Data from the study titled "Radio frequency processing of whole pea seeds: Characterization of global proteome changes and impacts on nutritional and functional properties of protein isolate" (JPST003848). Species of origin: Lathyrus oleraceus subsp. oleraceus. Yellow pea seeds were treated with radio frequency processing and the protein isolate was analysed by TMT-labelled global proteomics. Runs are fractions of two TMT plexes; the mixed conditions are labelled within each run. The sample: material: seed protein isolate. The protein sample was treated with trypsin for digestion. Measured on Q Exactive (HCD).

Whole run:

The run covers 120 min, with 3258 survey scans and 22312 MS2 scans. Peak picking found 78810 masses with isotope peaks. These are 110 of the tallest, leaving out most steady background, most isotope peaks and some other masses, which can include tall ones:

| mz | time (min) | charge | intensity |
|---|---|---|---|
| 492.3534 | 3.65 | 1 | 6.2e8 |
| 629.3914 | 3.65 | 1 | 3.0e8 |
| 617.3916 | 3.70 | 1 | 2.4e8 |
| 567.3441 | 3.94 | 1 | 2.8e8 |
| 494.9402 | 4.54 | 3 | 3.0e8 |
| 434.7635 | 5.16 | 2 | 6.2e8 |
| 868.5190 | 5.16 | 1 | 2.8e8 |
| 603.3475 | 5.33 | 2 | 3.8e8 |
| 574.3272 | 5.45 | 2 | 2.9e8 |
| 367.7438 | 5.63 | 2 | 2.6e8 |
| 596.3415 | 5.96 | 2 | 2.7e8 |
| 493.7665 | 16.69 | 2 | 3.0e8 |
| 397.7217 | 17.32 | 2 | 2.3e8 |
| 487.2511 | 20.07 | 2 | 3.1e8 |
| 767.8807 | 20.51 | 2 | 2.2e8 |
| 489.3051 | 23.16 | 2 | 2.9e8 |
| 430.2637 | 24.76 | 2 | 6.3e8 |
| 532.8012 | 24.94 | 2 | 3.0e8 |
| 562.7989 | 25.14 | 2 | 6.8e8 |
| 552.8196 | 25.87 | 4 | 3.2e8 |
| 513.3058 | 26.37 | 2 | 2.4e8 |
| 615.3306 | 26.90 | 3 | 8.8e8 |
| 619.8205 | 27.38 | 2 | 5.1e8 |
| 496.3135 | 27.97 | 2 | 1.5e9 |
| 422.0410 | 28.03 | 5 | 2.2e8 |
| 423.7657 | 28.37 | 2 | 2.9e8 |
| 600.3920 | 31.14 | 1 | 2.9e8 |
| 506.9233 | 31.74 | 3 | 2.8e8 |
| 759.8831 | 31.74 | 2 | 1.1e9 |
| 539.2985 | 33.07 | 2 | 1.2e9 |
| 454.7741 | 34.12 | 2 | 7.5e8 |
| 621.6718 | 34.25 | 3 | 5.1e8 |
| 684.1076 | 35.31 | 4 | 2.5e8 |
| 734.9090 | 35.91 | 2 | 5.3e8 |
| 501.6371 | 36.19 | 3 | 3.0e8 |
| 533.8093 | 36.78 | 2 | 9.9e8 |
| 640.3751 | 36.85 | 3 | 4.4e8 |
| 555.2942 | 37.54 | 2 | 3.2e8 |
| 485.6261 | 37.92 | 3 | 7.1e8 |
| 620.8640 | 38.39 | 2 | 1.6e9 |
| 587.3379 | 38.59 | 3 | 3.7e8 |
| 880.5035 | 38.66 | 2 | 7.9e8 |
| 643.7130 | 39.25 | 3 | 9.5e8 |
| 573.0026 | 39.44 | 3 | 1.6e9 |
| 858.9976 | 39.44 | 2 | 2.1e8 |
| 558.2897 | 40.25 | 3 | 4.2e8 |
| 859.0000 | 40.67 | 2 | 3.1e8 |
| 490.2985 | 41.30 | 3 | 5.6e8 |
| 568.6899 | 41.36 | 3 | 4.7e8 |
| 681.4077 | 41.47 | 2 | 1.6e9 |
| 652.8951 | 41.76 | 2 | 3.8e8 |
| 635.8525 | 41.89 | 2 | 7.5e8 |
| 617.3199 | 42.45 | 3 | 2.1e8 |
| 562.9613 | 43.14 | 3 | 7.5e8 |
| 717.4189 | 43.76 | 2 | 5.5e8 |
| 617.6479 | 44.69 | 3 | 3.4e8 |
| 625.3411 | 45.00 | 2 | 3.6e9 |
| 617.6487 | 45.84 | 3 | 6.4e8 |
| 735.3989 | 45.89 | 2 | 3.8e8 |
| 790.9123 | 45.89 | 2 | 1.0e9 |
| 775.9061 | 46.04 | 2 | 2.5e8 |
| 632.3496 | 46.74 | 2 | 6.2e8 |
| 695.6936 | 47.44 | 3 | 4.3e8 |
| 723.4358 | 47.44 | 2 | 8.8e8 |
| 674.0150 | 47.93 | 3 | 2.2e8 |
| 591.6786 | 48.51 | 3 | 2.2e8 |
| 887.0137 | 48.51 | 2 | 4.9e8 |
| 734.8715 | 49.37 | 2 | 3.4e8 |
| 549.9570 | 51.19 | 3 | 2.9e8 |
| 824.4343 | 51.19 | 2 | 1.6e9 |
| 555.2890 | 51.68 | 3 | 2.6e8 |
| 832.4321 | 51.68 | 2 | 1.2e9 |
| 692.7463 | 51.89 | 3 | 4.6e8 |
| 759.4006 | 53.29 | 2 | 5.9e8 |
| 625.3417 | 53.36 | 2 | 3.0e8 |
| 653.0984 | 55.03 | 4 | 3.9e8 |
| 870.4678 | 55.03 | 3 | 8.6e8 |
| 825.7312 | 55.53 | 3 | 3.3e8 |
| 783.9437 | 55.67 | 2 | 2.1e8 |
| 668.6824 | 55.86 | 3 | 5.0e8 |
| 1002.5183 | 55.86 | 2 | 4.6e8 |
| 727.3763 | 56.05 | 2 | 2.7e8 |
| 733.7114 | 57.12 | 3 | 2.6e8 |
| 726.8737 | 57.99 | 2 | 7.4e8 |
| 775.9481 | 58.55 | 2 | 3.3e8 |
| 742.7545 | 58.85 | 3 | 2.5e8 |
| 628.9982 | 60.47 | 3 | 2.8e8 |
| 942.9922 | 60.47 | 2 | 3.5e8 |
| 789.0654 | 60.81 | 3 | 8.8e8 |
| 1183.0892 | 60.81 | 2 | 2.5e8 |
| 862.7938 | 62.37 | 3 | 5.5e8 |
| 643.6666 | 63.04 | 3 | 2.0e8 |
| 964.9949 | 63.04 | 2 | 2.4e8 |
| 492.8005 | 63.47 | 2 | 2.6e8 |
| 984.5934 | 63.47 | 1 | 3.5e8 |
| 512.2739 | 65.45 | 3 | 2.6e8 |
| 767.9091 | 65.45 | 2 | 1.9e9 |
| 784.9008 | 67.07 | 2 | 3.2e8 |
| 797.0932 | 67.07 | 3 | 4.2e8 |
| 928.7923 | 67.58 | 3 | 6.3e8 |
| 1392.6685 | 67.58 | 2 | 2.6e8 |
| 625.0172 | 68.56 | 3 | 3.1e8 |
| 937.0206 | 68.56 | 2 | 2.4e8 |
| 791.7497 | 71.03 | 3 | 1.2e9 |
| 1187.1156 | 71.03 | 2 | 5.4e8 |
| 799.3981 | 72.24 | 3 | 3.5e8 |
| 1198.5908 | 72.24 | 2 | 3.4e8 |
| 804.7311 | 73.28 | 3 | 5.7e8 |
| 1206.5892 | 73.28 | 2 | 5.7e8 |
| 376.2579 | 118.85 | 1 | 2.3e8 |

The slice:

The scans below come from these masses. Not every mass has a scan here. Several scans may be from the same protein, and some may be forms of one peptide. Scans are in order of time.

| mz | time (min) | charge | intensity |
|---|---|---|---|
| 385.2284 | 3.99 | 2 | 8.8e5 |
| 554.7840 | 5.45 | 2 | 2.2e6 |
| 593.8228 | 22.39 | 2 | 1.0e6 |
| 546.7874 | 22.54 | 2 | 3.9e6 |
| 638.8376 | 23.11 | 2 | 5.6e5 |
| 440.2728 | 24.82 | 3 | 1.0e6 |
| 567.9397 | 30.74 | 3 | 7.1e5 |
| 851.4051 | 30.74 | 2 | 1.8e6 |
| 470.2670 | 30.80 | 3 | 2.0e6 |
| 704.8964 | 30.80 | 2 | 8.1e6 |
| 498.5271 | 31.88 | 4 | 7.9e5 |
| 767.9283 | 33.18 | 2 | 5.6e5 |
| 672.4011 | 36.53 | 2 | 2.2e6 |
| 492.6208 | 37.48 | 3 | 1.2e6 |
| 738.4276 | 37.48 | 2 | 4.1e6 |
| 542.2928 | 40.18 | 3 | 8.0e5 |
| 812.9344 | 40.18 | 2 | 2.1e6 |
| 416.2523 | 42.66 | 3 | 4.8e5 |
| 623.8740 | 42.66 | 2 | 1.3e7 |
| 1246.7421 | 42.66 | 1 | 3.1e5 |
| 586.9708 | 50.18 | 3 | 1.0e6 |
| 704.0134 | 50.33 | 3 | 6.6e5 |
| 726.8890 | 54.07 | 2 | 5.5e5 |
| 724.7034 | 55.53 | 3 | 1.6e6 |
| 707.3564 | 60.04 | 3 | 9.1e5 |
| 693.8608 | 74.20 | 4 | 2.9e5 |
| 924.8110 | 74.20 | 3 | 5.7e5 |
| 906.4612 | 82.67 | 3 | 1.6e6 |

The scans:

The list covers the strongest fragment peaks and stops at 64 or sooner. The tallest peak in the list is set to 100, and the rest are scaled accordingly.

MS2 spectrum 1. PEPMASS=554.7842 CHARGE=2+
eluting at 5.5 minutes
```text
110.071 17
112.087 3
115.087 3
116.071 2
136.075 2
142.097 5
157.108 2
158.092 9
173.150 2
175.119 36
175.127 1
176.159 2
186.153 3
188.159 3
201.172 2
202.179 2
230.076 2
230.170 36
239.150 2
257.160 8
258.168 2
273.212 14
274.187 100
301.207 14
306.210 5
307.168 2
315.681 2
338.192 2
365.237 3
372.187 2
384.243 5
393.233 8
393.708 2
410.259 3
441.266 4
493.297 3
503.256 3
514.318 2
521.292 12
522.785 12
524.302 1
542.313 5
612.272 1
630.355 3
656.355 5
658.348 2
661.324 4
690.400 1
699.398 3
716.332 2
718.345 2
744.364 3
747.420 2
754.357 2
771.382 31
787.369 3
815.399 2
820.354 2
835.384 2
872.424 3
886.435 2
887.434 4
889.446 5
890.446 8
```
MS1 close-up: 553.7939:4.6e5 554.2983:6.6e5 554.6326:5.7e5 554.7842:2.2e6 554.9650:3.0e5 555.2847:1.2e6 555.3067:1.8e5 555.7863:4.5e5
Interpreted peaks:
mz,ion
175.12,y1 +R
274.19,y2 +V
503.26,y4 +ND
661.32,y6 +GT
301.21,b1 +[+229.1629]-A
835.38,b6
157.11,y1-H2O
158.09,y1-NH3
257.16,y2-NH3
372.19,y3-NH3
744.36,y7-CH4SO
384.24,b2-CH4SO
441.27,b3-CH4SO
542.31,b4-CH4SO
656.36,b5-CH4SO
771.38,b6-CH4SO
273.21,a1
522.79,precursor-CH4SO(2+)
230.08,int. ND
112.09,imm R-NH3
230.17,intact tag
Likeliest peptide: [+229.1629]-AM[+15.9949]GTNDVR
Probability correct: 0.99
Other possibilities: -
Source protein: 60S ribosomal protein L31 (KIW84_070551, A0A9D4ZUL2)

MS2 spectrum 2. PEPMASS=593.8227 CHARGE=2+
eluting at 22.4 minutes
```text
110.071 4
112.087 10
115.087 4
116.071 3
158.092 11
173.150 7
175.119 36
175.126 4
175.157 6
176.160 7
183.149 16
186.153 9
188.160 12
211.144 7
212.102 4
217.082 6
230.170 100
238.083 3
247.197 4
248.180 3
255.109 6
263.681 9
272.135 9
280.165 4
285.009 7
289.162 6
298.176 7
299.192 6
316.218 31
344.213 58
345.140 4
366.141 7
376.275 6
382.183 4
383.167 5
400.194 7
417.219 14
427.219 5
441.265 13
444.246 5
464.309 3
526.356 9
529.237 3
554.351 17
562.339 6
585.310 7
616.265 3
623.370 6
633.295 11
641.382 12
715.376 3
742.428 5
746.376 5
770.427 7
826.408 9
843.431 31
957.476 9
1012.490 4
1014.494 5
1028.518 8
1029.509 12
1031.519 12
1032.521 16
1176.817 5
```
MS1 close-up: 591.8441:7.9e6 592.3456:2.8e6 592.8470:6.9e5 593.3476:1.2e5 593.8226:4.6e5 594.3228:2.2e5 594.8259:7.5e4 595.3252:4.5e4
Interpreted peaks:
mz,ion
175.12,y1 +R
289.16,y2 +N
417.22,y3 +Q
633.30,y5 +SE
746.38,y6 +I
843.43,y7 +P
344.21,b1 +[+229.1629]-N
441.27,b2 +P
554.35,b3 +I
641.38,b4 +S
770.43,b5 +E
158.09,y1-NH3
272.14,y2-NH3
400.19,y3-NH3
529.24,y4-NH3
616.27,y5-NH3
826.41,y7-NH3
623.37,b4-H2O
316.22,a1
526.36,a3
742.43,a5
585.31,precursor-NH3(2+)
183.15,int. PI-CO
211.14,int. PI
217.08,int. SE
280.17,int. PIS-H2O
298.18,int. PIS
345.14,int. SEQ
427.22,int. PISE
112.09,imm R-NH3
230.17,intact tag
Likeliest peptide: [+229.1629]-NPISEQNR
Probability correct: 0.99
Other possibilities: -
Source protein: Dirigent protein (KIW84_055998, A0A9D5AKH9)

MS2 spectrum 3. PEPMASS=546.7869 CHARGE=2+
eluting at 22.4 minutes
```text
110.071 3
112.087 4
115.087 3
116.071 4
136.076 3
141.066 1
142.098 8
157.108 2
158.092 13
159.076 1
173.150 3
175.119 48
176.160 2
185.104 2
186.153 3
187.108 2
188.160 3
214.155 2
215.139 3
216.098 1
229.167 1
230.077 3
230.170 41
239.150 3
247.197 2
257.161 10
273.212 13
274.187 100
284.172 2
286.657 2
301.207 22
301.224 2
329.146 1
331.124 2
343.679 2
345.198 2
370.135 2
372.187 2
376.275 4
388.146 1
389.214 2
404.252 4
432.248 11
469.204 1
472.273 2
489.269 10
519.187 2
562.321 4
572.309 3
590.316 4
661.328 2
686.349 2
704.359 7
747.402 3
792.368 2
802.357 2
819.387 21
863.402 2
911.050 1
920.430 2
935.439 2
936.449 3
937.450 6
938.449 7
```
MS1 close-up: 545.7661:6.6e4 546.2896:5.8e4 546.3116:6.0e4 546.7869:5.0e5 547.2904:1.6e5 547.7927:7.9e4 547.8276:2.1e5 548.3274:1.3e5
Compared with scan 1, the neutral mass is about 15.99 Da lighter. Recurring here: scan 1's b1, y1, y2 and y6. Shifted by that mass: scan 1's b6 to 819.39.
Interpreted peaks:
mz,ion
175.12,y1 +R
274.19,y2 +V
389.21,y3 +D
661.33,y6 +GTN
792.37,y7 +M
301.21,b1 +[+229.1629]-A
432.25,b2 +M
489.27,b3 +G
590.32,b4 +T
704.36,b5 +N
819.39,b6 +D
157.11,y1-H2O
158.09,y1-NH3
257.16,y2-NH3
372.19,y3-NH3
572.31,b4-H2O
686.35,b5-H2O
802.36,b6-NH3
273.21,a1
404.25,a2
562.32,a4
141.07,int. GT-H2O
159.08,int. GT
216.10,int. TN
230.08,int. ND
329.15,int. NDV
331.12,int. TND
388.15,int. GTND
112.09,imm R-NH3
230.17,intact tag
Likeliest peptide: [+229.1629]-AMGTNDVR
Probability correct: 0.99
Other possibilities: -
Source protein: 60S ribosomal protein L31 (KIW84_070551, A0A9D4ZUL2)

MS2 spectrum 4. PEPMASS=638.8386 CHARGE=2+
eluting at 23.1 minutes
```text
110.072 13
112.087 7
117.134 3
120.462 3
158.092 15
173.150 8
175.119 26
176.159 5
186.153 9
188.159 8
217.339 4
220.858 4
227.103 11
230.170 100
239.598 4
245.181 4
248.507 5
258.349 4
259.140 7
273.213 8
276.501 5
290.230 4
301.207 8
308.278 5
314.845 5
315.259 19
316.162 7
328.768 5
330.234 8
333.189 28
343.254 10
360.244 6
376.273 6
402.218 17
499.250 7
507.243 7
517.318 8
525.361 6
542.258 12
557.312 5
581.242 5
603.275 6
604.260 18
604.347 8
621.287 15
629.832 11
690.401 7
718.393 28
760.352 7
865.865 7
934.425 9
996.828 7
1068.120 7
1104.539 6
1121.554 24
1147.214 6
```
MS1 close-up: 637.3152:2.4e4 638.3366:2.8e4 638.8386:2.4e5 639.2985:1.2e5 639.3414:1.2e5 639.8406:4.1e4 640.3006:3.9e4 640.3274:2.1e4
Interpreted peaks:
mz,ion
175.12,y1 +R
333.19,y3 +GT
760.35,y7
934.43,y9 +SS
343.25,b1 +[+229.1629]-I
517.32,b3 +SS
604.35,b4 +S
718.39,b5 +N
158.09,y1-NH3
259.14,y2-NH3
316.16,y3-NH3
542.26,y5-NH3
315.26,a1
690.40,a5
629.83,precursor-H2O(2+)
112.09,imm R-NH3
230.17,intact tag
Likeliest peptide: [+229.1629]-ISSSNPEGTR
Probability correct: 0.80
Other possibilities: something else (0.20)
Source protein: Ubiquitin-fold modifier-conjugating enzyme 1 (KIW84_050603, A0A9D5ACB0), if the peptide is right

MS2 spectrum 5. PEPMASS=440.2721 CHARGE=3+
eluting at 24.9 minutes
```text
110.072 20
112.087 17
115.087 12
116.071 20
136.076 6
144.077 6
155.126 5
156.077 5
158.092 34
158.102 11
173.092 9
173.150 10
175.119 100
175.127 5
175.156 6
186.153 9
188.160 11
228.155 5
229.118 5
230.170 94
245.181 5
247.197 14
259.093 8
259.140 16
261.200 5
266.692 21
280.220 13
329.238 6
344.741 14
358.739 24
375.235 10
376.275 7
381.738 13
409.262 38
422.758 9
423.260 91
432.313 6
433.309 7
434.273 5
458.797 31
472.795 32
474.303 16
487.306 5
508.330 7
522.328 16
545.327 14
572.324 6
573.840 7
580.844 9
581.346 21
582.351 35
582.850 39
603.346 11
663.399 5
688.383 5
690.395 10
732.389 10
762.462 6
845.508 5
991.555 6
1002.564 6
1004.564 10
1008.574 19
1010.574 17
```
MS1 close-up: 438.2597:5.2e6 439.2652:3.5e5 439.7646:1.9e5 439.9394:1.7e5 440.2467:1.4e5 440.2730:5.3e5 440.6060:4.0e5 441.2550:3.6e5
Interpreted peaks:
mz,ion
175.12,y1 +R
375.24,y3 +VT
474.30,y4 +V
603.35,y5 +E
732.39,y6 +E
358.74,b2(2+) +[+229.1629]-K[+229.1629]E
845.51,b3 +E
423.26,b3(2+)
472.80,b4(2+) +V
522.33,b5(2+) +V
158.09,y1-NH3
259.14,y2-NH3
434.27,precursor-H2O(3+)
112.09,imm R-NH3
230.17,intact tag
Likeliest peptide: [+229.1629]-K[+229.1629]EEVVTR
Probability correct: 0.90
Other possibilities: -
Source protein: 60S ribosomal protein L31 (KIW84_070551, A0A9D4ZUL2)

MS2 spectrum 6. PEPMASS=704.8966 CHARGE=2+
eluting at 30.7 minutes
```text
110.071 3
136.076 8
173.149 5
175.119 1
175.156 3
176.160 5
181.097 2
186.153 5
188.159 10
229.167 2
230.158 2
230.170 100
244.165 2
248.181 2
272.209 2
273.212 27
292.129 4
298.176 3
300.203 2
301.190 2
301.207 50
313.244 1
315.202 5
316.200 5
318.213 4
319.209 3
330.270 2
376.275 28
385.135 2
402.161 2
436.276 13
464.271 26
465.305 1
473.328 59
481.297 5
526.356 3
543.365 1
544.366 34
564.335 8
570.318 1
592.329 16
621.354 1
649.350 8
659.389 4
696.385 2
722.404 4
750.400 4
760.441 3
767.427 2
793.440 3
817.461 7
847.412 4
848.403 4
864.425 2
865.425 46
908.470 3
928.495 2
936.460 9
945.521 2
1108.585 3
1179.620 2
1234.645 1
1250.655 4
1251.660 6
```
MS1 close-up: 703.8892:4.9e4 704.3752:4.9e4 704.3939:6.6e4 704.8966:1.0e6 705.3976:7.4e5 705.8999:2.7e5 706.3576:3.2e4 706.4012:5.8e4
Interpreted peaks:
mz,ion
376.28,y1 +K[+229.1629]
473.33,y2 +P
544.37,y3 +A
659.39,y4 +D
760.44,y5 +T
817.46,y6 +G
945.52,y7 +Q
1108.59,y8 +Y
301.21,b1 +[+229.1629]-A
464.27,b2 +Y
592.33,b3 +Q
649.35,b4 +G
750.40,b5 +T
865.43,b6 +D
936.46,b7 +A
526.36,y3-H2O
928.50,y7-NH3
847.41,b6-H2O
848.40,b6-NH3
273.21,a1
436.28,a2
564.34,a3
621.35,a4
722.40,a5
908.47,a7
696.39,precursor-NH3(2+)
292.13,int. YQ
402.16,int. QGTD
136.08,imm Y
230.17,intact tag
Likeliest peptide: [+229.1629]-AYQGTDAPK[+229.1629]
Probability correct: 0.99
Other possibilities: -
Source protein: Gamma-interferon-inducible lysosomal thiol reductase (KIW84_054389, A0A9D4WSX6)

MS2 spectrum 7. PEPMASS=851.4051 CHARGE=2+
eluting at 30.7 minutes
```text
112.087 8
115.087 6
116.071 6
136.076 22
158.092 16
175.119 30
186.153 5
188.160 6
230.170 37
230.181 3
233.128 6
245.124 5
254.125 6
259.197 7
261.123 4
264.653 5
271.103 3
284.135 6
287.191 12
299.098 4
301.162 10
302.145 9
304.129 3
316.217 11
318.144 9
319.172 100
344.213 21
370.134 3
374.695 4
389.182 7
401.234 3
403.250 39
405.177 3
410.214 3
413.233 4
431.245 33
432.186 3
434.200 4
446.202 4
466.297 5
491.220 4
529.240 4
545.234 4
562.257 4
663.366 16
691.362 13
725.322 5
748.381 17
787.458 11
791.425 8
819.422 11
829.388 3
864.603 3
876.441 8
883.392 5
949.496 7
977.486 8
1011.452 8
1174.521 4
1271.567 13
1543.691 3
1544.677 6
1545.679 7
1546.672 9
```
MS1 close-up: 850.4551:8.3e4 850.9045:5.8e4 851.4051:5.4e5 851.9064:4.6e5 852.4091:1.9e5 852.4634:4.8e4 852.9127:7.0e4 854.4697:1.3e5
Interpreted peaks:
mz,ion
175.12,y1 +R
319.17,y3 +GS
434.20,y4 +D
491.22,y5 +G
562.26,y6 +A
725.32,y7 +Y
883.39,y9 +GT
1011.45,y11 +GA
1174.52,y12 +Y
1271.57,y13 +P
287.19,b1 +[+229.1629]-G
344.21,b2 +G
431.25,b3 +S
691.36,b5 +PY
748.38,b6 +G
819.42,b7 +A
876.44,b8 +G
977.49,b9 +T
158.09,y1-NH3
245.12,y2-NH3
301.16,y3-H2O
302.15,y3-NH3
545.23,y6-NH3
405.18,y8-NH3(2+)
413.23,b3-H2O
259.20,a1
316.22,a2
403.25,a3
663.37,a5
791.43,a7
949.50,a9
233.13,int. PY-CO
261.12,int. PY
318.14,int. PYG
389.18,int. PYGA
446.20,int. PYGAG
112.09,imm R-NH3
136.08,imm Y
230.17,intact tag
Likeliest peptide: [+229.1629]-GGSPYGAGTYAGDGSR
Probability correct: 0.99
Other possibilities: -
Source protein: NAD(P)H dehydrogenase (quinone) (KIW84_072770, A0A9D4VPG2)

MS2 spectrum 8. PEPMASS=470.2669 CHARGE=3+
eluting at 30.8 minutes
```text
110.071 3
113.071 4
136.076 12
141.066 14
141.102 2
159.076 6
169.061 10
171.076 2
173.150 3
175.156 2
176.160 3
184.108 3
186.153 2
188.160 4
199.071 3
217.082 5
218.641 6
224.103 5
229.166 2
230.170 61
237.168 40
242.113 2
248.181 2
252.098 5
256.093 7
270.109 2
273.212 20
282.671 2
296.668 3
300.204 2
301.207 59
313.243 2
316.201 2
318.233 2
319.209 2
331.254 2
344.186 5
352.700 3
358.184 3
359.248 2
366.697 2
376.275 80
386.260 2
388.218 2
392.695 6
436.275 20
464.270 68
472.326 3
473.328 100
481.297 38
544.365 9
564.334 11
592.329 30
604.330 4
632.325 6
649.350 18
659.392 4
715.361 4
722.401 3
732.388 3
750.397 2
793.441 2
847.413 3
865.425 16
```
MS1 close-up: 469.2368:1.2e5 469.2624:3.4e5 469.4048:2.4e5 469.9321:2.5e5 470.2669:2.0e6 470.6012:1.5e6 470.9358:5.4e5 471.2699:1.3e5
The same neutral mass as scan 6, at another charge and at about the same time. Shared peaks include that scan's b3, b4, b5, b6, y1, y2, y3 and y4.
Interpreted peaks:
mz,ion
376.28,y1 +K[+229.1629]
473.33,y2 +P
237.17,y2(2+)
544.37,y3 +A
659.39,y4 +D
301.21,b1 +[+229.1629]-A
464.27,b2 +Y
592.33,b3 +Q
649.35,b4 +G
750.40,b5 +T
865.43,b6 +D
359.25,y1-NH3
632.33,b4-NH3
732.39,b5-H2O
847.41,b6-H2O
273.21,a1
436.28,a2
564.33,a3
722.40,a5
141.07,int. GT-H2O
159.08,int. GT
199.07,int. TD-H2O
217.08,int. TD
136.08,imm Y
230.17,intact tag
Likeliest peptide: [+229.1629]-AYQGTDAPK[+229.1629]
Probability correct: 0.99
Other possibilities: -
Source protein: Gamma-interferon-inducible lysosomal thiol reductase (KIW84_054389, A0A9D4WSX6)

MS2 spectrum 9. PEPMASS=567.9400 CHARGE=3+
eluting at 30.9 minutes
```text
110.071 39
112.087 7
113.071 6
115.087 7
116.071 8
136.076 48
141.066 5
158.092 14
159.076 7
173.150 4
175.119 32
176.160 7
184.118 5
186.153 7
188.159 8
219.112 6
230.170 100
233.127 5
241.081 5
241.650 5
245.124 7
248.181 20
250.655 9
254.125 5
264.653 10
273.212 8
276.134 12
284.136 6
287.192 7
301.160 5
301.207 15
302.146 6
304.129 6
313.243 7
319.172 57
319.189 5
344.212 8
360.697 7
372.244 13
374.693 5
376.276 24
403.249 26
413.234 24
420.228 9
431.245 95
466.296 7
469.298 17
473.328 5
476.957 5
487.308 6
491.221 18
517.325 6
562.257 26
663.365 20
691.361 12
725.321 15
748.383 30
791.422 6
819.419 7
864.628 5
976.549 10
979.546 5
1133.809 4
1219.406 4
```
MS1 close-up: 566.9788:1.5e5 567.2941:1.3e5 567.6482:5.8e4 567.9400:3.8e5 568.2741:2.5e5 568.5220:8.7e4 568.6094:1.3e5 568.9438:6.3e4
Same neutral mass as scan 7, at another charge and at about the same time. Shared peaks include that scan's b5, b6, b7, y1, y3, y5, y6 and y7.
Interpreted peaks:
mz,ion
175.12,y1 +R
319.17,y3 +GS
491.22,y5 +GD
562.26,y6 +A
725.32,y7 +Y
287.19,b1 +[+229.1629]-G
344.21,b2 +G
431.25,b3 +S
691.36,b5 +PY
748.38,b6 +G
819.42,b7 +A
158.09,y1-NH3
245.12,y2-NH3
301.16,y3-H2O
302.15,y3-NH3
413.23,b3-H2O
403.25,a3
663.37,a5
791.42,a7
141.07,int. GT-H2O
159.08,int. GT
112.09,imm R-NH3
136.08,imm Y
230.17,intact tag
Likeliest peptide: [+229.1629]-GGSPYGAGTYAGDGSR
Probability correct: 0.99
Other possibilities: -
Source protein: NAD(P)H dehydrogenase (quinone) (KIW84_072770, A0A9D4VPG2)

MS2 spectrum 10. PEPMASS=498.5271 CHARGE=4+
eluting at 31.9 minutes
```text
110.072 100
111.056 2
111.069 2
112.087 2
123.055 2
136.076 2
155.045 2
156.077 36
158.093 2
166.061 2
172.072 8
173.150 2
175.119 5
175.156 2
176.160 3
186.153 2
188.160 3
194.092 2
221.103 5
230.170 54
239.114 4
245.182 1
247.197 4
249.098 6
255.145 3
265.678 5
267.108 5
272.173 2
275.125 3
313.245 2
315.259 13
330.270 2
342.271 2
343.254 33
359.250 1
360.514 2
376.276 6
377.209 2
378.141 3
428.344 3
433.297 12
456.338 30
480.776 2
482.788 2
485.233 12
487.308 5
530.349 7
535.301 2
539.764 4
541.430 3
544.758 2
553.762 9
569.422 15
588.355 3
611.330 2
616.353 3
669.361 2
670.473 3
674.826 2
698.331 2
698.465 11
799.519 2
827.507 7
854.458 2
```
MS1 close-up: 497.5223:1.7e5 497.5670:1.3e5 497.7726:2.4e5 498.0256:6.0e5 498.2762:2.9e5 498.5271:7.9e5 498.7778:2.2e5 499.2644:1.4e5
Interpreted peaks:
mz,ion
376.28,y1 +K[+229.1629]
433.30,y2 +G
530.35,y3 +P
265.68,y3(2+)
698.33,b4
485.23,b6(2+) +RD
553.76,b7(2+) +H
674.83,b9(2+) +LE
359.25,y1-NH3
544.76,b7-H2O(2+)
110.07,imm H
112.09,imm R-NH3
230.17,intact tag
Likeliest peptide: [+229.1629]-ESHDRDHLELPGK[+229.1629]
Probability correct: 0.60
Other possibilities: something else (0.40)
Source protein: Beta-D-xylosidase 7 (KIW84_022300, A0A9D5B6G5), if the peptide is right

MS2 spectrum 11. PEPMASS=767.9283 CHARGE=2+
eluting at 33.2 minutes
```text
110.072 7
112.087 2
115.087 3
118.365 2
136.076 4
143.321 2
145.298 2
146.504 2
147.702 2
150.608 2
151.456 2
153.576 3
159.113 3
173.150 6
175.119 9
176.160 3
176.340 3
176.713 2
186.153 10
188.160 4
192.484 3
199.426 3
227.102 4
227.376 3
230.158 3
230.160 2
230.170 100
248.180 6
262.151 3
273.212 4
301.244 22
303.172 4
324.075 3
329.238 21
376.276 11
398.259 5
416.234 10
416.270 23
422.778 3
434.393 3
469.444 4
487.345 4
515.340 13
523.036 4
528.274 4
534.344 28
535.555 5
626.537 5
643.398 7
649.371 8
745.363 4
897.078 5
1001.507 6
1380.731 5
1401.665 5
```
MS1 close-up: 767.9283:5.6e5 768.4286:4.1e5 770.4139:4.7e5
Interpreted peaks:
mz,ion
376.28,y1 +K[+229.1629]
534.34,y3 +GT
649.37,y4 +D
329.24,b1 +[+229.1629]-V
416.27,b2 +S
515.34,b3 +V
643.40,b4 +Q
1001.51,b7 +NED
398.26,b2-H2O
301.24,a1
487.35,a3
230.17,intact tag
Likeliest peptide: [+229.1629]-VSVQNEDGTK[+229.1629]
Probability correct: 0.99
Other possibilities: -
Source protein: Mediator of RNA polymerase II transcription subunit 36a (KIW84_012702, A0A9D5BI66)

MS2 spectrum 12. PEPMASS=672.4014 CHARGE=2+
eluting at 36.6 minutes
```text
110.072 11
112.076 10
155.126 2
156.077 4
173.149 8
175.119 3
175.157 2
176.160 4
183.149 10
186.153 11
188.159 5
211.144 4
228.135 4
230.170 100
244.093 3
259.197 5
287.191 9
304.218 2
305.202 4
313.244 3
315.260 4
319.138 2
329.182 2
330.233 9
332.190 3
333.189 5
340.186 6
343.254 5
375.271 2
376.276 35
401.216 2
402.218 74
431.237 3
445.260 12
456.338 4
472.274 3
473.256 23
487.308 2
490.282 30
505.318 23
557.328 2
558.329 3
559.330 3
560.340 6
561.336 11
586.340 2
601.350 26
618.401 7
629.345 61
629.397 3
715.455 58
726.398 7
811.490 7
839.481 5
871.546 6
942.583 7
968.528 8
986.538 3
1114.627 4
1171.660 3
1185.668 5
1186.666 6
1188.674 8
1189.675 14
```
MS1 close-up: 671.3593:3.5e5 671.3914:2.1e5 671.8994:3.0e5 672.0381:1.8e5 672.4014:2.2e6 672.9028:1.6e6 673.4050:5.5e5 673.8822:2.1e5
Interpreted peaks:
mz,ion
376.28,y1 +K[+229.1629]
505.32,y2 +E
618.40,y3 +L
715.46,y4 +P
942.58,y6 +LN
402.22,b2 +[+229.1629]-DG
629.35,b4 +LN
726.40,b5 +P
839.48,b6 +L
968.53,b7 +E
811.49,y5-H2O
487.31,a3
601.35,a4
183.15,int. PL-CO
211.14,int. PL
228.14,int. LN
340.19,int. PLE
230.17,intact tag
Likeliest peptide: [+229.1629]-DGLNPLEK[+229.1629]
Probability correct: 0.90
Other possibilities: [+229.1629]-GDLNPLEK[+229.1629] (0.05)
Source protein: Plant/F1M20-13 protein (KIW84_012570, A0A9D5GWY0)

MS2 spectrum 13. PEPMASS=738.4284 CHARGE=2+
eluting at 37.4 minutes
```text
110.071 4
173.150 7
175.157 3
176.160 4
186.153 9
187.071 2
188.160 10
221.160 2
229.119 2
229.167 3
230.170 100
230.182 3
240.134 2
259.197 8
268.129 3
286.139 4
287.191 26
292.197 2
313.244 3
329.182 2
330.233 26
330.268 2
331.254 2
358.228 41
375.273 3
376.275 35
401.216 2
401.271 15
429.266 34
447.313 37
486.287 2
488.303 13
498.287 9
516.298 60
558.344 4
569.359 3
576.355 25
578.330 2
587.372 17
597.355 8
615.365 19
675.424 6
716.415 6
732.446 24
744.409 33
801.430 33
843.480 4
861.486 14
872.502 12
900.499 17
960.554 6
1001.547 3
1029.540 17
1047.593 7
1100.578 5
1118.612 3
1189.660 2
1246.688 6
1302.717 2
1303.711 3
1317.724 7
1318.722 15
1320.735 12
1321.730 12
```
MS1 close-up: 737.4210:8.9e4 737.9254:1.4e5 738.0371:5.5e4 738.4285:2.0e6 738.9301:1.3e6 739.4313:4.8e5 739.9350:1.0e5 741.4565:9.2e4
Interpreted peaks:
mz,ion
376.28,y1 +K[+229.1629]
447.31,y2 +A
576.36,y3 +E
675.42,y4 +V
732.45,y5 +G
861.49,y6 +E
960.55,y7 +V
1047.59,y8 +S
1189.66,y10 +AA
287.19,b1 +[+229.1629]-G
358.23,b2 +A
429.27,b3 +A
516.30,b4 +S
615.37,b5 +V
744.41,b6 +E
801.43,b7 +G
900.50,b8 +V
1029.54,b9 +E
1100.58,b10 +A
558.34,y3-H2O
843.48,y6-H2O
498.29,b4-H2O
597.36,b5-H2O
259.20,a1
330.23,a2
401.27,a3
488.30,a4
587.37,a5
716.42,a6
872.50,a8
1001.55,a9
187.07,int. EG
229.12,int. VE
268.13,int. VEG-H2O
286.14,int. VEG
329.18,int. AASV
230.17,intact tag
Likeliest peptide: [+229.1629]-GAASVEGVEAK[+229.1629]
Probability correct: 0.99
Other possibilities: -
Source protein: NAD(P)H dehydrogenase (quinone) (KIW84_072770, A0A9D4VPG2)

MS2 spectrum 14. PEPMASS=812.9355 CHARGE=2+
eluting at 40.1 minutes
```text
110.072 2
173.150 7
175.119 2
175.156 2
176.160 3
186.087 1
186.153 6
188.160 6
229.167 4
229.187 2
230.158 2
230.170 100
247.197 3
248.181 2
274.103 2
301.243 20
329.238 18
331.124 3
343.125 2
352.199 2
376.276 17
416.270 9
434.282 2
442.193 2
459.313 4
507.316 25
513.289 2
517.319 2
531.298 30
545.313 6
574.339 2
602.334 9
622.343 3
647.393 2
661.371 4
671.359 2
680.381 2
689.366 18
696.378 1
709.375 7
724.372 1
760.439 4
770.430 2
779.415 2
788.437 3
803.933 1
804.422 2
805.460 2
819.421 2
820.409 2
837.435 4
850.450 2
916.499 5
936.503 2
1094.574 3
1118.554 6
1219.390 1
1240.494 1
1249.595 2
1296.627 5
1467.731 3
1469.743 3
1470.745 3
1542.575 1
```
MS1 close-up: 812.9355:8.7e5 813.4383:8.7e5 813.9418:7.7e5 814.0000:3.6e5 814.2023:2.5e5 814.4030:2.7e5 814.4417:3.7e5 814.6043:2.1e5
Interpreted peaks:
mz,ion
376.28,y1 +K[+229.1629]
507.32,y2 +M
622.34,y3 +D
709.38,y4 +S
837.44,y5 +Q
936.50,y6 +V
1094.57,y8 +AS
1296.63,y10 +SD
329.24,b1 +[+229.1629]-V
416.27,b2 +S
531.30,b3 +D
602.33,b4 +A
689.37,b5 +S
788.44,b6 +V
916.50,b7 +Q
1118.55,b9 +SD
1249.60,b10 +M
819.42,y5-H2O
820.41,y5-NH3
513.29,b3-H2O
671.36,b5-H2O
770.43,b6-H2O
301.24,a1
574.34,a4
661.37,a5
760.44,a6
803.93,precursor-H2O(2+)
804.42,precursor-NH3(2+)
274.10,int. SDA
331.12,int. QSD
230.17,intact tag
Likeliest peptide: [+229.1629]-VSDASVQSDMK[+229.1629]
Probability correct: 0.99
Other possibilities: -
Source protein: Heat shock cognate 70 kDa protein 2 (KIW84_035577, A0A9D5B6U8)

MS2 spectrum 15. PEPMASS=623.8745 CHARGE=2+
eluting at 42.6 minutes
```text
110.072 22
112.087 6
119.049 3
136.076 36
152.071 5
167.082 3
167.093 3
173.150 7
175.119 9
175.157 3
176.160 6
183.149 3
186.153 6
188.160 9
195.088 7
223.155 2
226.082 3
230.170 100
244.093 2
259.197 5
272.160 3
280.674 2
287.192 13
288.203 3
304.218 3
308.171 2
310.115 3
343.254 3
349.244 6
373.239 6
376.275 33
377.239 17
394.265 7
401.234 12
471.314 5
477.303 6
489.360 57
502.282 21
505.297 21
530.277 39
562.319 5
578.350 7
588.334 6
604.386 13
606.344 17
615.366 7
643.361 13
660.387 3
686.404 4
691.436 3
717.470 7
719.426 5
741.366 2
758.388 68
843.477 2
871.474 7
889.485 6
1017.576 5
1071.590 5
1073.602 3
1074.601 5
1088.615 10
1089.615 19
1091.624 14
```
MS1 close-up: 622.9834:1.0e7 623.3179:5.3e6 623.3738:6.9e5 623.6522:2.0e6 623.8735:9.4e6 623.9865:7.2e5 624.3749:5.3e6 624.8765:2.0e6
Interpreted peaks:
mz,ion
376.28,y1 +K[+229.1629]
489.36,y2 +L
604.39,y3 +D
717.47,y4 +L
287.19,b1 +[+229.1629]-G
401.23,b2 +N
530.28,b3 +E
643.36,b4 +L
758.39,b5 +D
871.47,b6 +L
741.37,b5-NH3
259.20,a1
373.24,a2
502.28,a3
843.48,a6
615.37,precursor-NH3(2+)
226.08,int. NE-H2O
244.09,int. NE
230.17,intact tag
Likeliest peptide: [+229.1629]-GNELDLK[+229.1629]
Probability correct: 0.99
Other possibilities: -
Source protein: Gamma-interferon-inducible lysosomal thiol reductase (KIW84_054389, A0A9D4WSX6)

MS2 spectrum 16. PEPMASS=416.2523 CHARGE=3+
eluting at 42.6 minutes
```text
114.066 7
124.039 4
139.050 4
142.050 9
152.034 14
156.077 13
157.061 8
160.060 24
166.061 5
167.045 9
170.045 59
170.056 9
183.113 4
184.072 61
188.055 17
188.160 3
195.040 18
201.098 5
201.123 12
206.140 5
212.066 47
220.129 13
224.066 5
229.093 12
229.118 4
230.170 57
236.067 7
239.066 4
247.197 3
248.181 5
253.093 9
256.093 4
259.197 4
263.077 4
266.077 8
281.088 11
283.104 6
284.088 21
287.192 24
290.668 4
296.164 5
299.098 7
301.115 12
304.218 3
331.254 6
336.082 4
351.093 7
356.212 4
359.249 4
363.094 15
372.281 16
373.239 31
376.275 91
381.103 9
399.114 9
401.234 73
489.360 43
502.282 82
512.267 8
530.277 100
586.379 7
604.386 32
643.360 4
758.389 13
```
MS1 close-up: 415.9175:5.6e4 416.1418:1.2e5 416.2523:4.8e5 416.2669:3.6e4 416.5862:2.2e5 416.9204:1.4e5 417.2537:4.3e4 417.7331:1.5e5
The same neutral mass as scan 15, at another charge and at about the same time. The peaks in common include scan 15's b1, b2, b3, b4, b5, y1, y2 and y3.
Interpreted peaks:
mz,ion
376.28,y1 +K[+229.1629]
489.36,y2 +L
604.39,y3 +D
287.19,b1 +[+229.1629]-G
401.23,b2 +N
530.28,b3 +E
643.36,b4 +L
758.39,b5 +D
359.25,y1-NH3
586.38,y3-H2O
512.27,b3-H2O
259.20,a1
373.24,a2
502.28,a3
201.12,int. LD-CO
229.12,int. LD
230.17,intact tag
Likeliest peptide: [+229.1629]-GNELDLK[+229.1629]
Probability correct: 0.99
Other possibilities: -
Source protein: Gamma-interferon-inducible lysosomal thiol reductase (KIW84_054389, A0A9D4WSX6)

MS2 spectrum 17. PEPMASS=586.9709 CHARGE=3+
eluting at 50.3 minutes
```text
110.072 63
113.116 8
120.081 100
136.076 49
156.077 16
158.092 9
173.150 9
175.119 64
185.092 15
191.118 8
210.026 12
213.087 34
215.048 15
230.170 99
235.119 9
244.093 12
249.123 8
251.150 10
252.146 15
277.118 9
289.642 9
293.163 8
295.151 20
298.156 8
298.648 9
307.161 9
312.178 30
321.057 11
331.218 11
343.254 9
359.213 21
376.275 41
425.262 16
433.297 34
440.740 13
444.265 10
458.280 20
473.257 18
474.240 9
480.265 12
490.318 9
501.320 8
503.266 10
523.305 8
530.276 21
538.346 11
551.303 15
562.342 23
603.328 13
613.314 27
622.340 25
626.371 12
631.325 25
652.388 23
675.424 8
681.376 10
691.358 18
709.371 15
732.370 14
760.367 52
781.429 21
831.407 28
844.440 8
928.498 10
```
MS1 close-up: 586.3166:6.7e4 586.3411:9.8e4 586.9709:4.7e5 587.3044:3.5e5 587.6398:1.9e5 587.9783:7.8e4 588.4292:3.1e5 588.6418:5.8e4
Interpreted peaks:
mz,ion
175.12,y1 +R
312.18,y2 +H
425.26,y3 +I
538.35,y4 +L
652.39,y5 +N
781.43,y6 +E
928.50,y7 +F
359.21,b1 +[+229.1629]-E
473.26,b2 +N
530.28,b3 +G
631.33,b4 +T
760.37,b5 +E
831.41,b6 +A
158.09,y1-NH3
295.15,y2-NH3
613.31,b4-H2O
331.22,a1
603.33,a4
732.37,a5
244.09,int. EN
249.12,int. FE-CO
251.15,int. IH
277.12,int. FE
110.07,imm H
120.08,imm F
230.17,intact tag
Likeliest peptide: [+229.1629]-ENGTEAFENLIHR
Probability correct: 0.99
Other possibilities: -
Source protein: HVA22-like protein (KIW84_041679, A0A9D4XC91)

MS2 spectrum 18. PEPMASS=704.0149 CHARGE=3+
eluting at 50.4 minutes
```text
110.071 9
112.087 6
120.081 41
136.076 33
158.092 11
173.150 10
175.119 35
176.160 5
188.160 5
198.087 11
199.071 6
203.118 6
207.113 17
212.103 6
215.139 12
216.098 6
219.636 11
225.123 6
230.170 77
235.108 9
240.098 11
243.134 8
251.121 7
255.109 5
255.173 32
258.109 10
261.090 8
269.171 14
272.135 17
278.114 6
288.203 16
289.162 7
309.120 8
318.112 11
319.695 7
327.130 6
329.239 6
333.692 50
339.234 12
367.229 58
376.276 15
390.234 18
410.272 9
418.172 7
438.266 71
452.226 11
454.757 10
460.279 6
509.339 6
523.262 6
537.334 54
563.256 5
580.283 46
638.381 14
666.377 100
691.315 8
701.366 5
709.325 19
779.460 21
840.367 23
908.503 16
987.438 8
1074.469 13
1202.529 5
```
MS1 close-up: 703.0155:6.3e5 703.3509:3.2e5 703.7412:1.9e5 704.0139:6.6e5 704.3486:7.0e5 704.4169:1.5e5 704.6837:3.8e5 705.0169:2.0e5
Interpreted peaks:
mz,ion
175.12,y1 +R
289.16,y2 +N
452.23,y3 +Y
523.26,y4 +A
580.28,y5 +G
709.33,y6 +E
840.37,y7 +M
987.44,y8 +F
1074.47,y9 +S
1202.53,y10 +Q
367.23,b1 +[+229.1629]-H
438.27,b2 +A
219.64,b2(2+)
537.33,b3 +V
269.17,b3(2+)
666.38,b4 +E
333.69,b4(2+)
779.46,b5 +L
390.23,b5(2+)
908.50,b6 +E
454.76,b6(2+)
158.09,y1-NH3
272.14,y2-NH3
563.26,y5-NH3
691.32,y6-H2O
339.23,a1
410.27,a2
509.34,a3
638.38,a4
198.09,int. QS-H2O
207.11,int. SF-CO
215.14,int. EL-CO
216.10,int. QS
225.12,int. EL-H2O
235.11,int. SF
240.10,int. EQ-H2O
243.13,int. EL
258.11,int. EQ
261.09,int. ME
278.11,int. YN
318.11,int. MEG
110.07,imm H
112.09,imm R-NH3
120.08,imm F
136.08,imm Y
230.17,intact tag
Likeliest peptide: [+229.1629]-HAVELEQSFMEGAYNR
Probability correct: 0.99
Other possibilities: -
Source protein: 26S proteasome non-ATPase regulatory subunit 8 A (KIW84_060552, A0A9D5A2Z4)

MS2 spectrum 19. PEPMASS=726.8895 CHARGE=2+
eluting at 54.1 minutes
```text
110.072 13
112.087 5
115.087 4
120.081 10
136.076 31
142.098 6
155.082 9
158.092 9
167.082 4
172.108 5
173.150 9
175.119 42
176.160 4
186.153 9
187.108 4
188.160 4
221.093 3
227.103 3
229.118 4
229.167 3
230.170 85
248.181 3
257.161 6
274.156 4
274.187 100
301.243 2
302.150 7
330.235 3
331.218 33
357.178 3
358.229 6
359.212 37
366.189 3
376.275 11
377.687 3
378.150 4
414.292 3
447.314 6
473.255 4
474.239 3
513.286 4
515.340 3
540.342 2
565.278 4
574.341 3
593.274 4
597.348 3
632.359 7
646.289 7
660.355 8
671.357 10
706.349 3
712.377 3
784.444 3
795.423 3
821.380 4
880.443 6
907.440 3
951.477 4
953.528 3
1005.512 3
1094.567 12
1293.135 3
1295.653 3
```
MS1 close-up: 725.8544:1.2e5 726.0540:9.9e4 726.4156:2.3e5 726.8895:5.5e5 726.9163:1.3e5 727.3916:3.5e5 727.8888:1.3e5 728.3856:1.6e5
Interpreted peaks:
mz,ion
175.12,y1 +R
274.19,y2 +V
1094.57,y10
359.21,b1 +[+229.1629]-E
513.29,b3 +PG
660.36,b4 +F
880.44,b6 +YG
951.48,b7 +A
158.09,y1-NH3
257.16,y2-NH3
331.22,a1
632.36,a4
155.08,int. PG
221.09,int. YG
229.12,int. ID
302.15,int. PGF
357.18,int. GAID
593.27,int. PGFYGA
112.09,imm R-NH3
120.08,imm F
136.08,imm Y
230.17,intact tag
Likeliest peptide: [+229.1629]-EPGFYGAIDVR
Probability correct: 0.99
Other possibilities: -
Source protein: Xaa-Pro dipeptidase (KIW84_070578, A0A9D4VI62)

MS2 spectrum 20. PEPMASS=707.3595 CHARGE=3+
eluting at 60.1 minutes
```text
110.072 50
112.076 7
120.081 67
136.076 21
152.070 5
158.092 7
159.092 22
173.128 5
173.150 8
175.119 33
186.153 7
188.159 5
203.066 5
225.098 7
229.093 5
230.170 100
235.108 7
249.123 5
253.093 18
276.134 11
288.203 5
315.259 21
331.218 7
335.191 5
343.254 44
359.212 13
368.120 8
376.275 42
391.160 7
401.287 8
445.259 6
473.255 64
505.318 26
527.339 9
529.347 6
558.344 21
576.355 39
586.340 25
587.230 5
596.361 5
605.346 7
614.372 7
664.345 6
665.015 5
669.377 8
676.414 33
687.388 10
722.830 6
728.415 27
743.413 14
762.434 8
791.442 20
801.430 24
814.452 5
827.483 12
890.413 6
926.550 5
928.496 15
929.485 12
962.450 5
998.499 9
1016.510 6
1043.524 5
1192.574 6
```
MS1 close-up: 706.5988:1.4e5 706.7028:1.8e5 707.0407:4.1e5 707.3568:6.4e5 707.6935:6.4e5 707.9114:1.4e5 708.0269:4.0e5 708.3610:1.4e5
Interpreted peaks:
mz,ion
175.12,y1 +R
288.20,y2 +L
401.29,y3 +I
529.35,y4 +Q
676.41,y5 +F
791.44,y6 +D
928.50,y7 +H
1043.52,y8 +D
359.21,b1 +[+229.1629]-E
473.26,b2 +N
586.34,b3 +I
687.39,b4 +T
801.43,b5 +N
1192.57,b8 +FED
722.83,b10(2+) +HD
158.09,y1-NH3
669.38,b4-H2O
331.22,a1
445.26,a2
558.34,a3
225.10,int. DH-CO
253.09,int. DH
276.13,int. FQ
368.12,int. DHD
391.16,int. NFE
110.07,imm H
120.08,imm F
230.17,intact tag
Likeliest peptide: [+229.1629]-ENITNFEDHDFQILR
Probability correct: 0.99
Other possibilities: -
Source protein: V-type proton ATPase subunit H (KIW84_042760, A0A9D5AQX7)

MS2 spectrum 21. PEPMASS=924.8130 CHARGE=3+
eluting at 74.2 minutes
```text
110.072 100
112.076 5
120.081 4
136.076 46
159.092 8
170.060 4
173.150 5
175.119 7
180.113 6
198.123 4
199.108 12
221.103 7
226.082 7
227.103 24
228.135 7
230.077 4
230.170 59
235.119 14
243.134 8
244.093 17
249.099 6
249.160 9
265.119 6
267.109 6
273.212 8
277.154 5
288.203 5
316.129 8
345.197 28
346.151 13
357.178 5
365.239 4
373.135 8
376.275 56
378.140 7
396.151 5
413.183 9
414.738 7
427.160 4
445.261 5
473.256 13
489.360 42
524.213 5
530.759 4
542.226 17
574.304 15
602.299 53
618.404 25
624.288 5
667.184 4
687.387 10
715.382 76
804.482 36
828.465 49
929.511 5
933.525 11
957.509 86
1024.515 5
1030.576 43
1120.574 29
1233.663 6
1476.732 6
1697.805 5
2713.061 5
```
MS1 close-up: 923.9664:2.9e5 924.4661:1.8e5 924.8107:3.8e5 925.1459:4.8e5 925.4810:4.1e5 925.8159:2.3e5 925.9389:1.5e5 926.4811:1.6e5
Interpreted peaks:
mz,ion
376.28,y1 +K[+229.1629]
489.36,y2 +I
618.40,y3 +E
804.48,y4 +W
933.53,y5 +E
1030.58,y6 +P
345.20,b1 +[+229.1629]-D
473.26,b2 +Q
602.30,b3 +E
715.38,b4 +L
828.47,b5 +L
957.51,b6 +E
1120.57,b7 +Y
1233.66,b8 +I
1476.73,b10 +NE
445.26,a2
574.30,a3
687.39,a4
929.51,a6
199.11,int. PE-CO
226.08,int. NE-H2O
227.10,int. PE
228.14,int. IN
235.12,int. HP
243.13,int. EL
244.09,int. NE
249.10,int. EH-H2O
249.16,int. YI-CO
267.11,int. EH
277.15,int. YI
316.13,int. EW
357.18,int. INE
373.14,int. NEE
378.14,int. EEH-H2O
396.15,int. EEH
413.18,int. PEW
542.23,int. PEWE
110.07,imm H
136.08,imm Y
159.09,imm W
230.17,intact tag
Likeliest peptide: [+229.1629]-DQELLEYINEEHPEWEIK[+229.1629]
Probability correct: 0.99
Other possibilities: -
Source protein: 26S proteasome non-ATPase regulatory subunit 8 A (KIW84_060552, A0A9D5A2Z4)

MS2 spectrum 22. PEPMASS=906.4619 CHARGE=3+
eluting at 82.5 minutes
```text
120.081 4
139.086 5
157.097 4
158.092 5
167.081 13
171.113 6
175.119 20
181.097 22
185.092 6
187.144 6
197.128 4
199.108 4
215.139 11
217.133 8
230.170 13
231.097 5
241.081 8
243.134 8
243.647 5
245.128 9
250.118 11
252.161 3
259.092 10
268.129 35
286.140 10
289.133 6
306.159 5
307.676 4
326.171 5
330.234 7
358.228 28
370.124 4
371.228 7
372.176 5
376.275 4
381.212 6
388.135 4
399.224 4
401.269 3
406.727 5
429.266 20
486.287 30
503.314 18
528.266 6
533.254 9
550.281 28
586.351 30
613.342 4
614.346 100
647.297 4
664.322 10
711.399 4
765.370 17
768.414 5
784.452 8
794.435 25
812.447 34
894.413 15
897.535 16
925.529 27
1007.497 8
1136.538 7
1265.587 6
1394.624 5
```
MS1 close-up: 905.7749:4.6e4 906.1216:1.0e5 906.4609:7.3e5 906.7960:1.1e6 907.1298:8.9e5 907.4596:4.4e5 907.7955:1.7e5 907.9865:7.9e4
Interpreted peaks:
mz,ion
175.12,y1 +R
306.16,y2 +M
550.28,y4 +PF
664.32,y5 +N
765.37,y6 +T
894.41,y7 +E
1007.50,y8 +L
1136.54,y9 +E
1265.59,y10 +E
1394.62,y11 +E
358.23,b1 +[+229.1629]-Q
429.27,b2 +A
486.29,b3 +G
614.35,b4 +Q
711.40,b5 +P
812.45,b6 +T
925.53,b7 +I
158.09,y1-NH3
289.13,y2-NH3
533.25,y4-NH3
647.30,y5-NH3
794.44,b6-H2O
330.23,a1
401.27,a2
586.35,a4
784.45,a6
897.54,a7
157.10,int. PS-CO
167.08,int. PS-H2O
171.11,int. PT-CO
181.10,int. PT-H2O
185.09,int. PS
187.14,int. TI-CO
197.13,int. TI-H2O
199.11,int. PT
215.14,int. TI
217.13,int. PF-CO
231.10,int. ET
241.08,int. EE-H2O
243.13,int. IE
245.13,int. PF
259.09,int. EE
268.13,int. PST-H2O
286.14,int. PST
370.12,int. EEE-H2O
372.18,int. IEE
388.14,int. EEE
399.22,int. TIPS
528.27,int. PSTIE
120.08,imm F
230.17,intact tag
Likeliest peptide: [+229.1629]-QAGQPTIPSTIEEELETNPFMR
Probability correct: 0.99
Other possibilities: -
Source protein: hydroxyacylglutathione hydrolase (KIW84_021973, A0A9D5B4P6)

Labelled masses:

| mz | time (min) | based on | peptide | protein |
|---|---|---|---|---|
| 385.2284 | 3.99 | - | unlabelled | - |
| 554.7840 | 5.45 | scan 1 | [+229.1629]-AM[+15.9949]GTNDVR | 60S ribosomal protein L31 (A0A9D4ZUL2) |
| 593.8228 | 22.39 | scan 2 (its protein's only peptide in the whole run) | [+229.1629]-NPISEQNR | Dirigent protein (A0A9D5AKH9) (rests on one peptide) |
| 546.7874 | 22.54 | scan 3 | [+229.1629]-AMGTNDVR | 60S ribosomal protein L31 (A0A9D4ZUL2) |
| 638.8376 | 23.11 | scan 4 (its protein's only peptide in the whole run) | [+229.1629]-ISSSNPEGTR (uncertain) | Ubiquitin-fold modifier-conjugating enzyme 1 (A0A9D5ACB0), if the peptide is right (rests on one peptide) |
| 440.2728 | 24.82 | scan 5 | [+229.1629]-K[+229.1629]EEVVTR | 60S ribosomal protein L31 (A0A9D4ZUL2) |
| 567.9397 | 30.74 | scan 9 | [+229.1629]-GGSPYGAGTYAGDGSR | NAD(P)H dehydrogenase (quinone) (A0A9D4VPG2) |
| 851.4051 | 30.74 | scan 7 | [+229.1629]-GGSPYGAGTYAGDGSR | NAD(P)H dehydrogenase (quinone) (A0A9D4VPG2) |
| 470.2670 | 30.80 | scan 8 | [+229.1629]-AYQGTDAPK[+229.1629] | Gamma-interferon-inducible lysosomal thiol reductase (A0A9D4WSX6) |
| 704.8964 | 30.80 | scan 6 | [+229.1629]-AYQGTDAPK[+229.1629] | Gamma-interferon-inducible lysosomal thiol reductase (A0A9D4WSX6) |
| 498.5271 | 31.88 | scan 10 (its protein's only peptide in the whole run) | [+229.1629]-ESHDRDHLELPGK[+229.1629] (uncertain) | Beta-D-xylosidase 7 (A0A9D5B6G5), if the peptide is right (rests on one peptide) |
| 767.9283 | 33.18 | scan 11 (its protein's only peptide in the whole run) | [+229.1629]-VSVQNEDGTK[+229.1629] | Mediator of RNA polymerase II transcription subunit 36a (A0A9D5BI66) (rests on one peptide) |
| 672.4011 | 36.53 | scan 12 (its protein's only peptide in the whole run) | [+229.1629]-DGLNPLEK[+229.1629] | Plant/F1M20-13 protein (A0A9D5GWY0) (rests on one peptide) |
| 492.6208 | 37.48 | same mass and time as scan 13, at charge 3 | [+229.1629]-GAASVEGVEAK[+229.1629] | NAD(P)H dehydrogenase (quinone) (A0A9D4VPG2) |
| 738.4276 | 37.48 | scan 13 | [+229.1629]-GAASVEGVEAK[+229.1629] | NAD(P)H dehydrogenase (quinone) (A0A9D4VPG2) |
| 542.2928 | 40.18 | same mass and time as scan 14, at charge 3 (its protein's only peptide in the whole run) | [+229.1629]-VSDASVQSDMK[+229.1629] | Heat shock cognate 70 kDa protein 2 (A0A9D5B6U8) (rests on one peptide) |
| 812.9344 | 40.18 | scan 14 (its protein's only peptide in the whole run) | [+229.1629]-VSDASVQSDMK[+229.1629] | Heat shock cognate 70 kDa protein 2 (A0A9D5B6U8) (rests on one peptide) |
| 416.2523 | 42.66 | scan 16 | [+229.1629]-GNELDLK[+229.1629] | Gamma-interferon-inducible lysosomal thiol reductase (A0A9D4WSX6) |
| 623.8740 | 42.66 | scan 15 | [+229.1629]-GNELDLK[+229.1629] | Gamma-interferon-inducible lysosomal thiol reductase (A0A9D4WSX6) |
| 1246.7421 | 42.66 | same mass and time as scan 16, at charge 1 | [+229.1629]-GNELDLK[+229.1629] | Gamma-interferon-inducible lysosomal thiol reductase (A0A9D4WSX6) |
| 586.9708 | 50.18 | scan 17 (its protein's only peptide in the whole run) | [+229.1629]-ENGTEAFENLIHR | HVA22-like protein (A0A9D4XC91) (rests on one peptide) |
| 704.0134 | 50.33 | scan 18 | [+229.1629]-HAVELEQSFMEGAYNR | 26S proteasome non-ATPase regulatory subunit 8 A (A0A9D5A2Z4) |
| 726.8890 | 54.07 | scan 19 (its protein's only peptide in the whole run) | [+229.1629]-EPGFYGAIDVR | Xaa-Pro dipeptidase (A0A9D4VI62) (rests on one peptide) |
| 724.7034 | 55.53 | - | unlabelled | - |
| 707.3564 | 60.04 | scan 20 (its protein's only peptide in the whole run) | [+229.1629]-ENITNFEDHDFQILR | V-type proton ATPase subunit H (A0A9D5AQX7) (rests on one peptide) |
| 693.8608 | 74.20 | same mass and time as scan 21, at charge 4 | [+229.1629]-DQELLEYINEEHPEWEIK[+229.1629] | 26S proteasome non-ATPase regulatory subunit 8 A (A0A9D5A2Z4) |
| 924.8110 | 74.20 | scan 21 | [+229.1629]-DQELLEYINEEHPEWEIK[+229.1629] | 26S proteasome non-ATPase regulatory subunit 8 A (A0A9D5A2Z4) |
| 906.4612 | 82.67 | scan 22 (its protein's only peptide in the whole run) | [+229.1629]-QAGQPTIPSTIEEELETNPFMR | hydroxyacylglutathione hydrolase (A0A9D5B4P6) (rests on one peptide) |

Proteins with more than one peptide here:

- Scans 1, 3 and 5: 2 peptides of 60S ribosomal protein L31 (KIW84_070551, A0A9D4ZUL2). These scans cover residues 63-69 and 102-109 of its 174 residues.
- Scans 6, 8, 15 and 16: 2 peptides of Gamma-interferon-inducible lysosomal thiol reductase (KIW84_054389, A0A9D4WSX6). These scans cover residues 152-158 and 197-205 of its 257 residues.
- Scans 7, 9 and 13: 2 peptides of NAD(P)H dehydrogenase (quinone) (KIW84_072770, A0A9D4VPG2). These scans cover residues 27-37 and 161-176 of its 204 residues.
- Scans 18 and 21: 2 peptides of 26S proteasome non-ATPase regulatory subunit 8 A (KIW84_060552, A0A9D5A2Z4). These scans cover residues 144-159 and 212-229 of its 267 residues.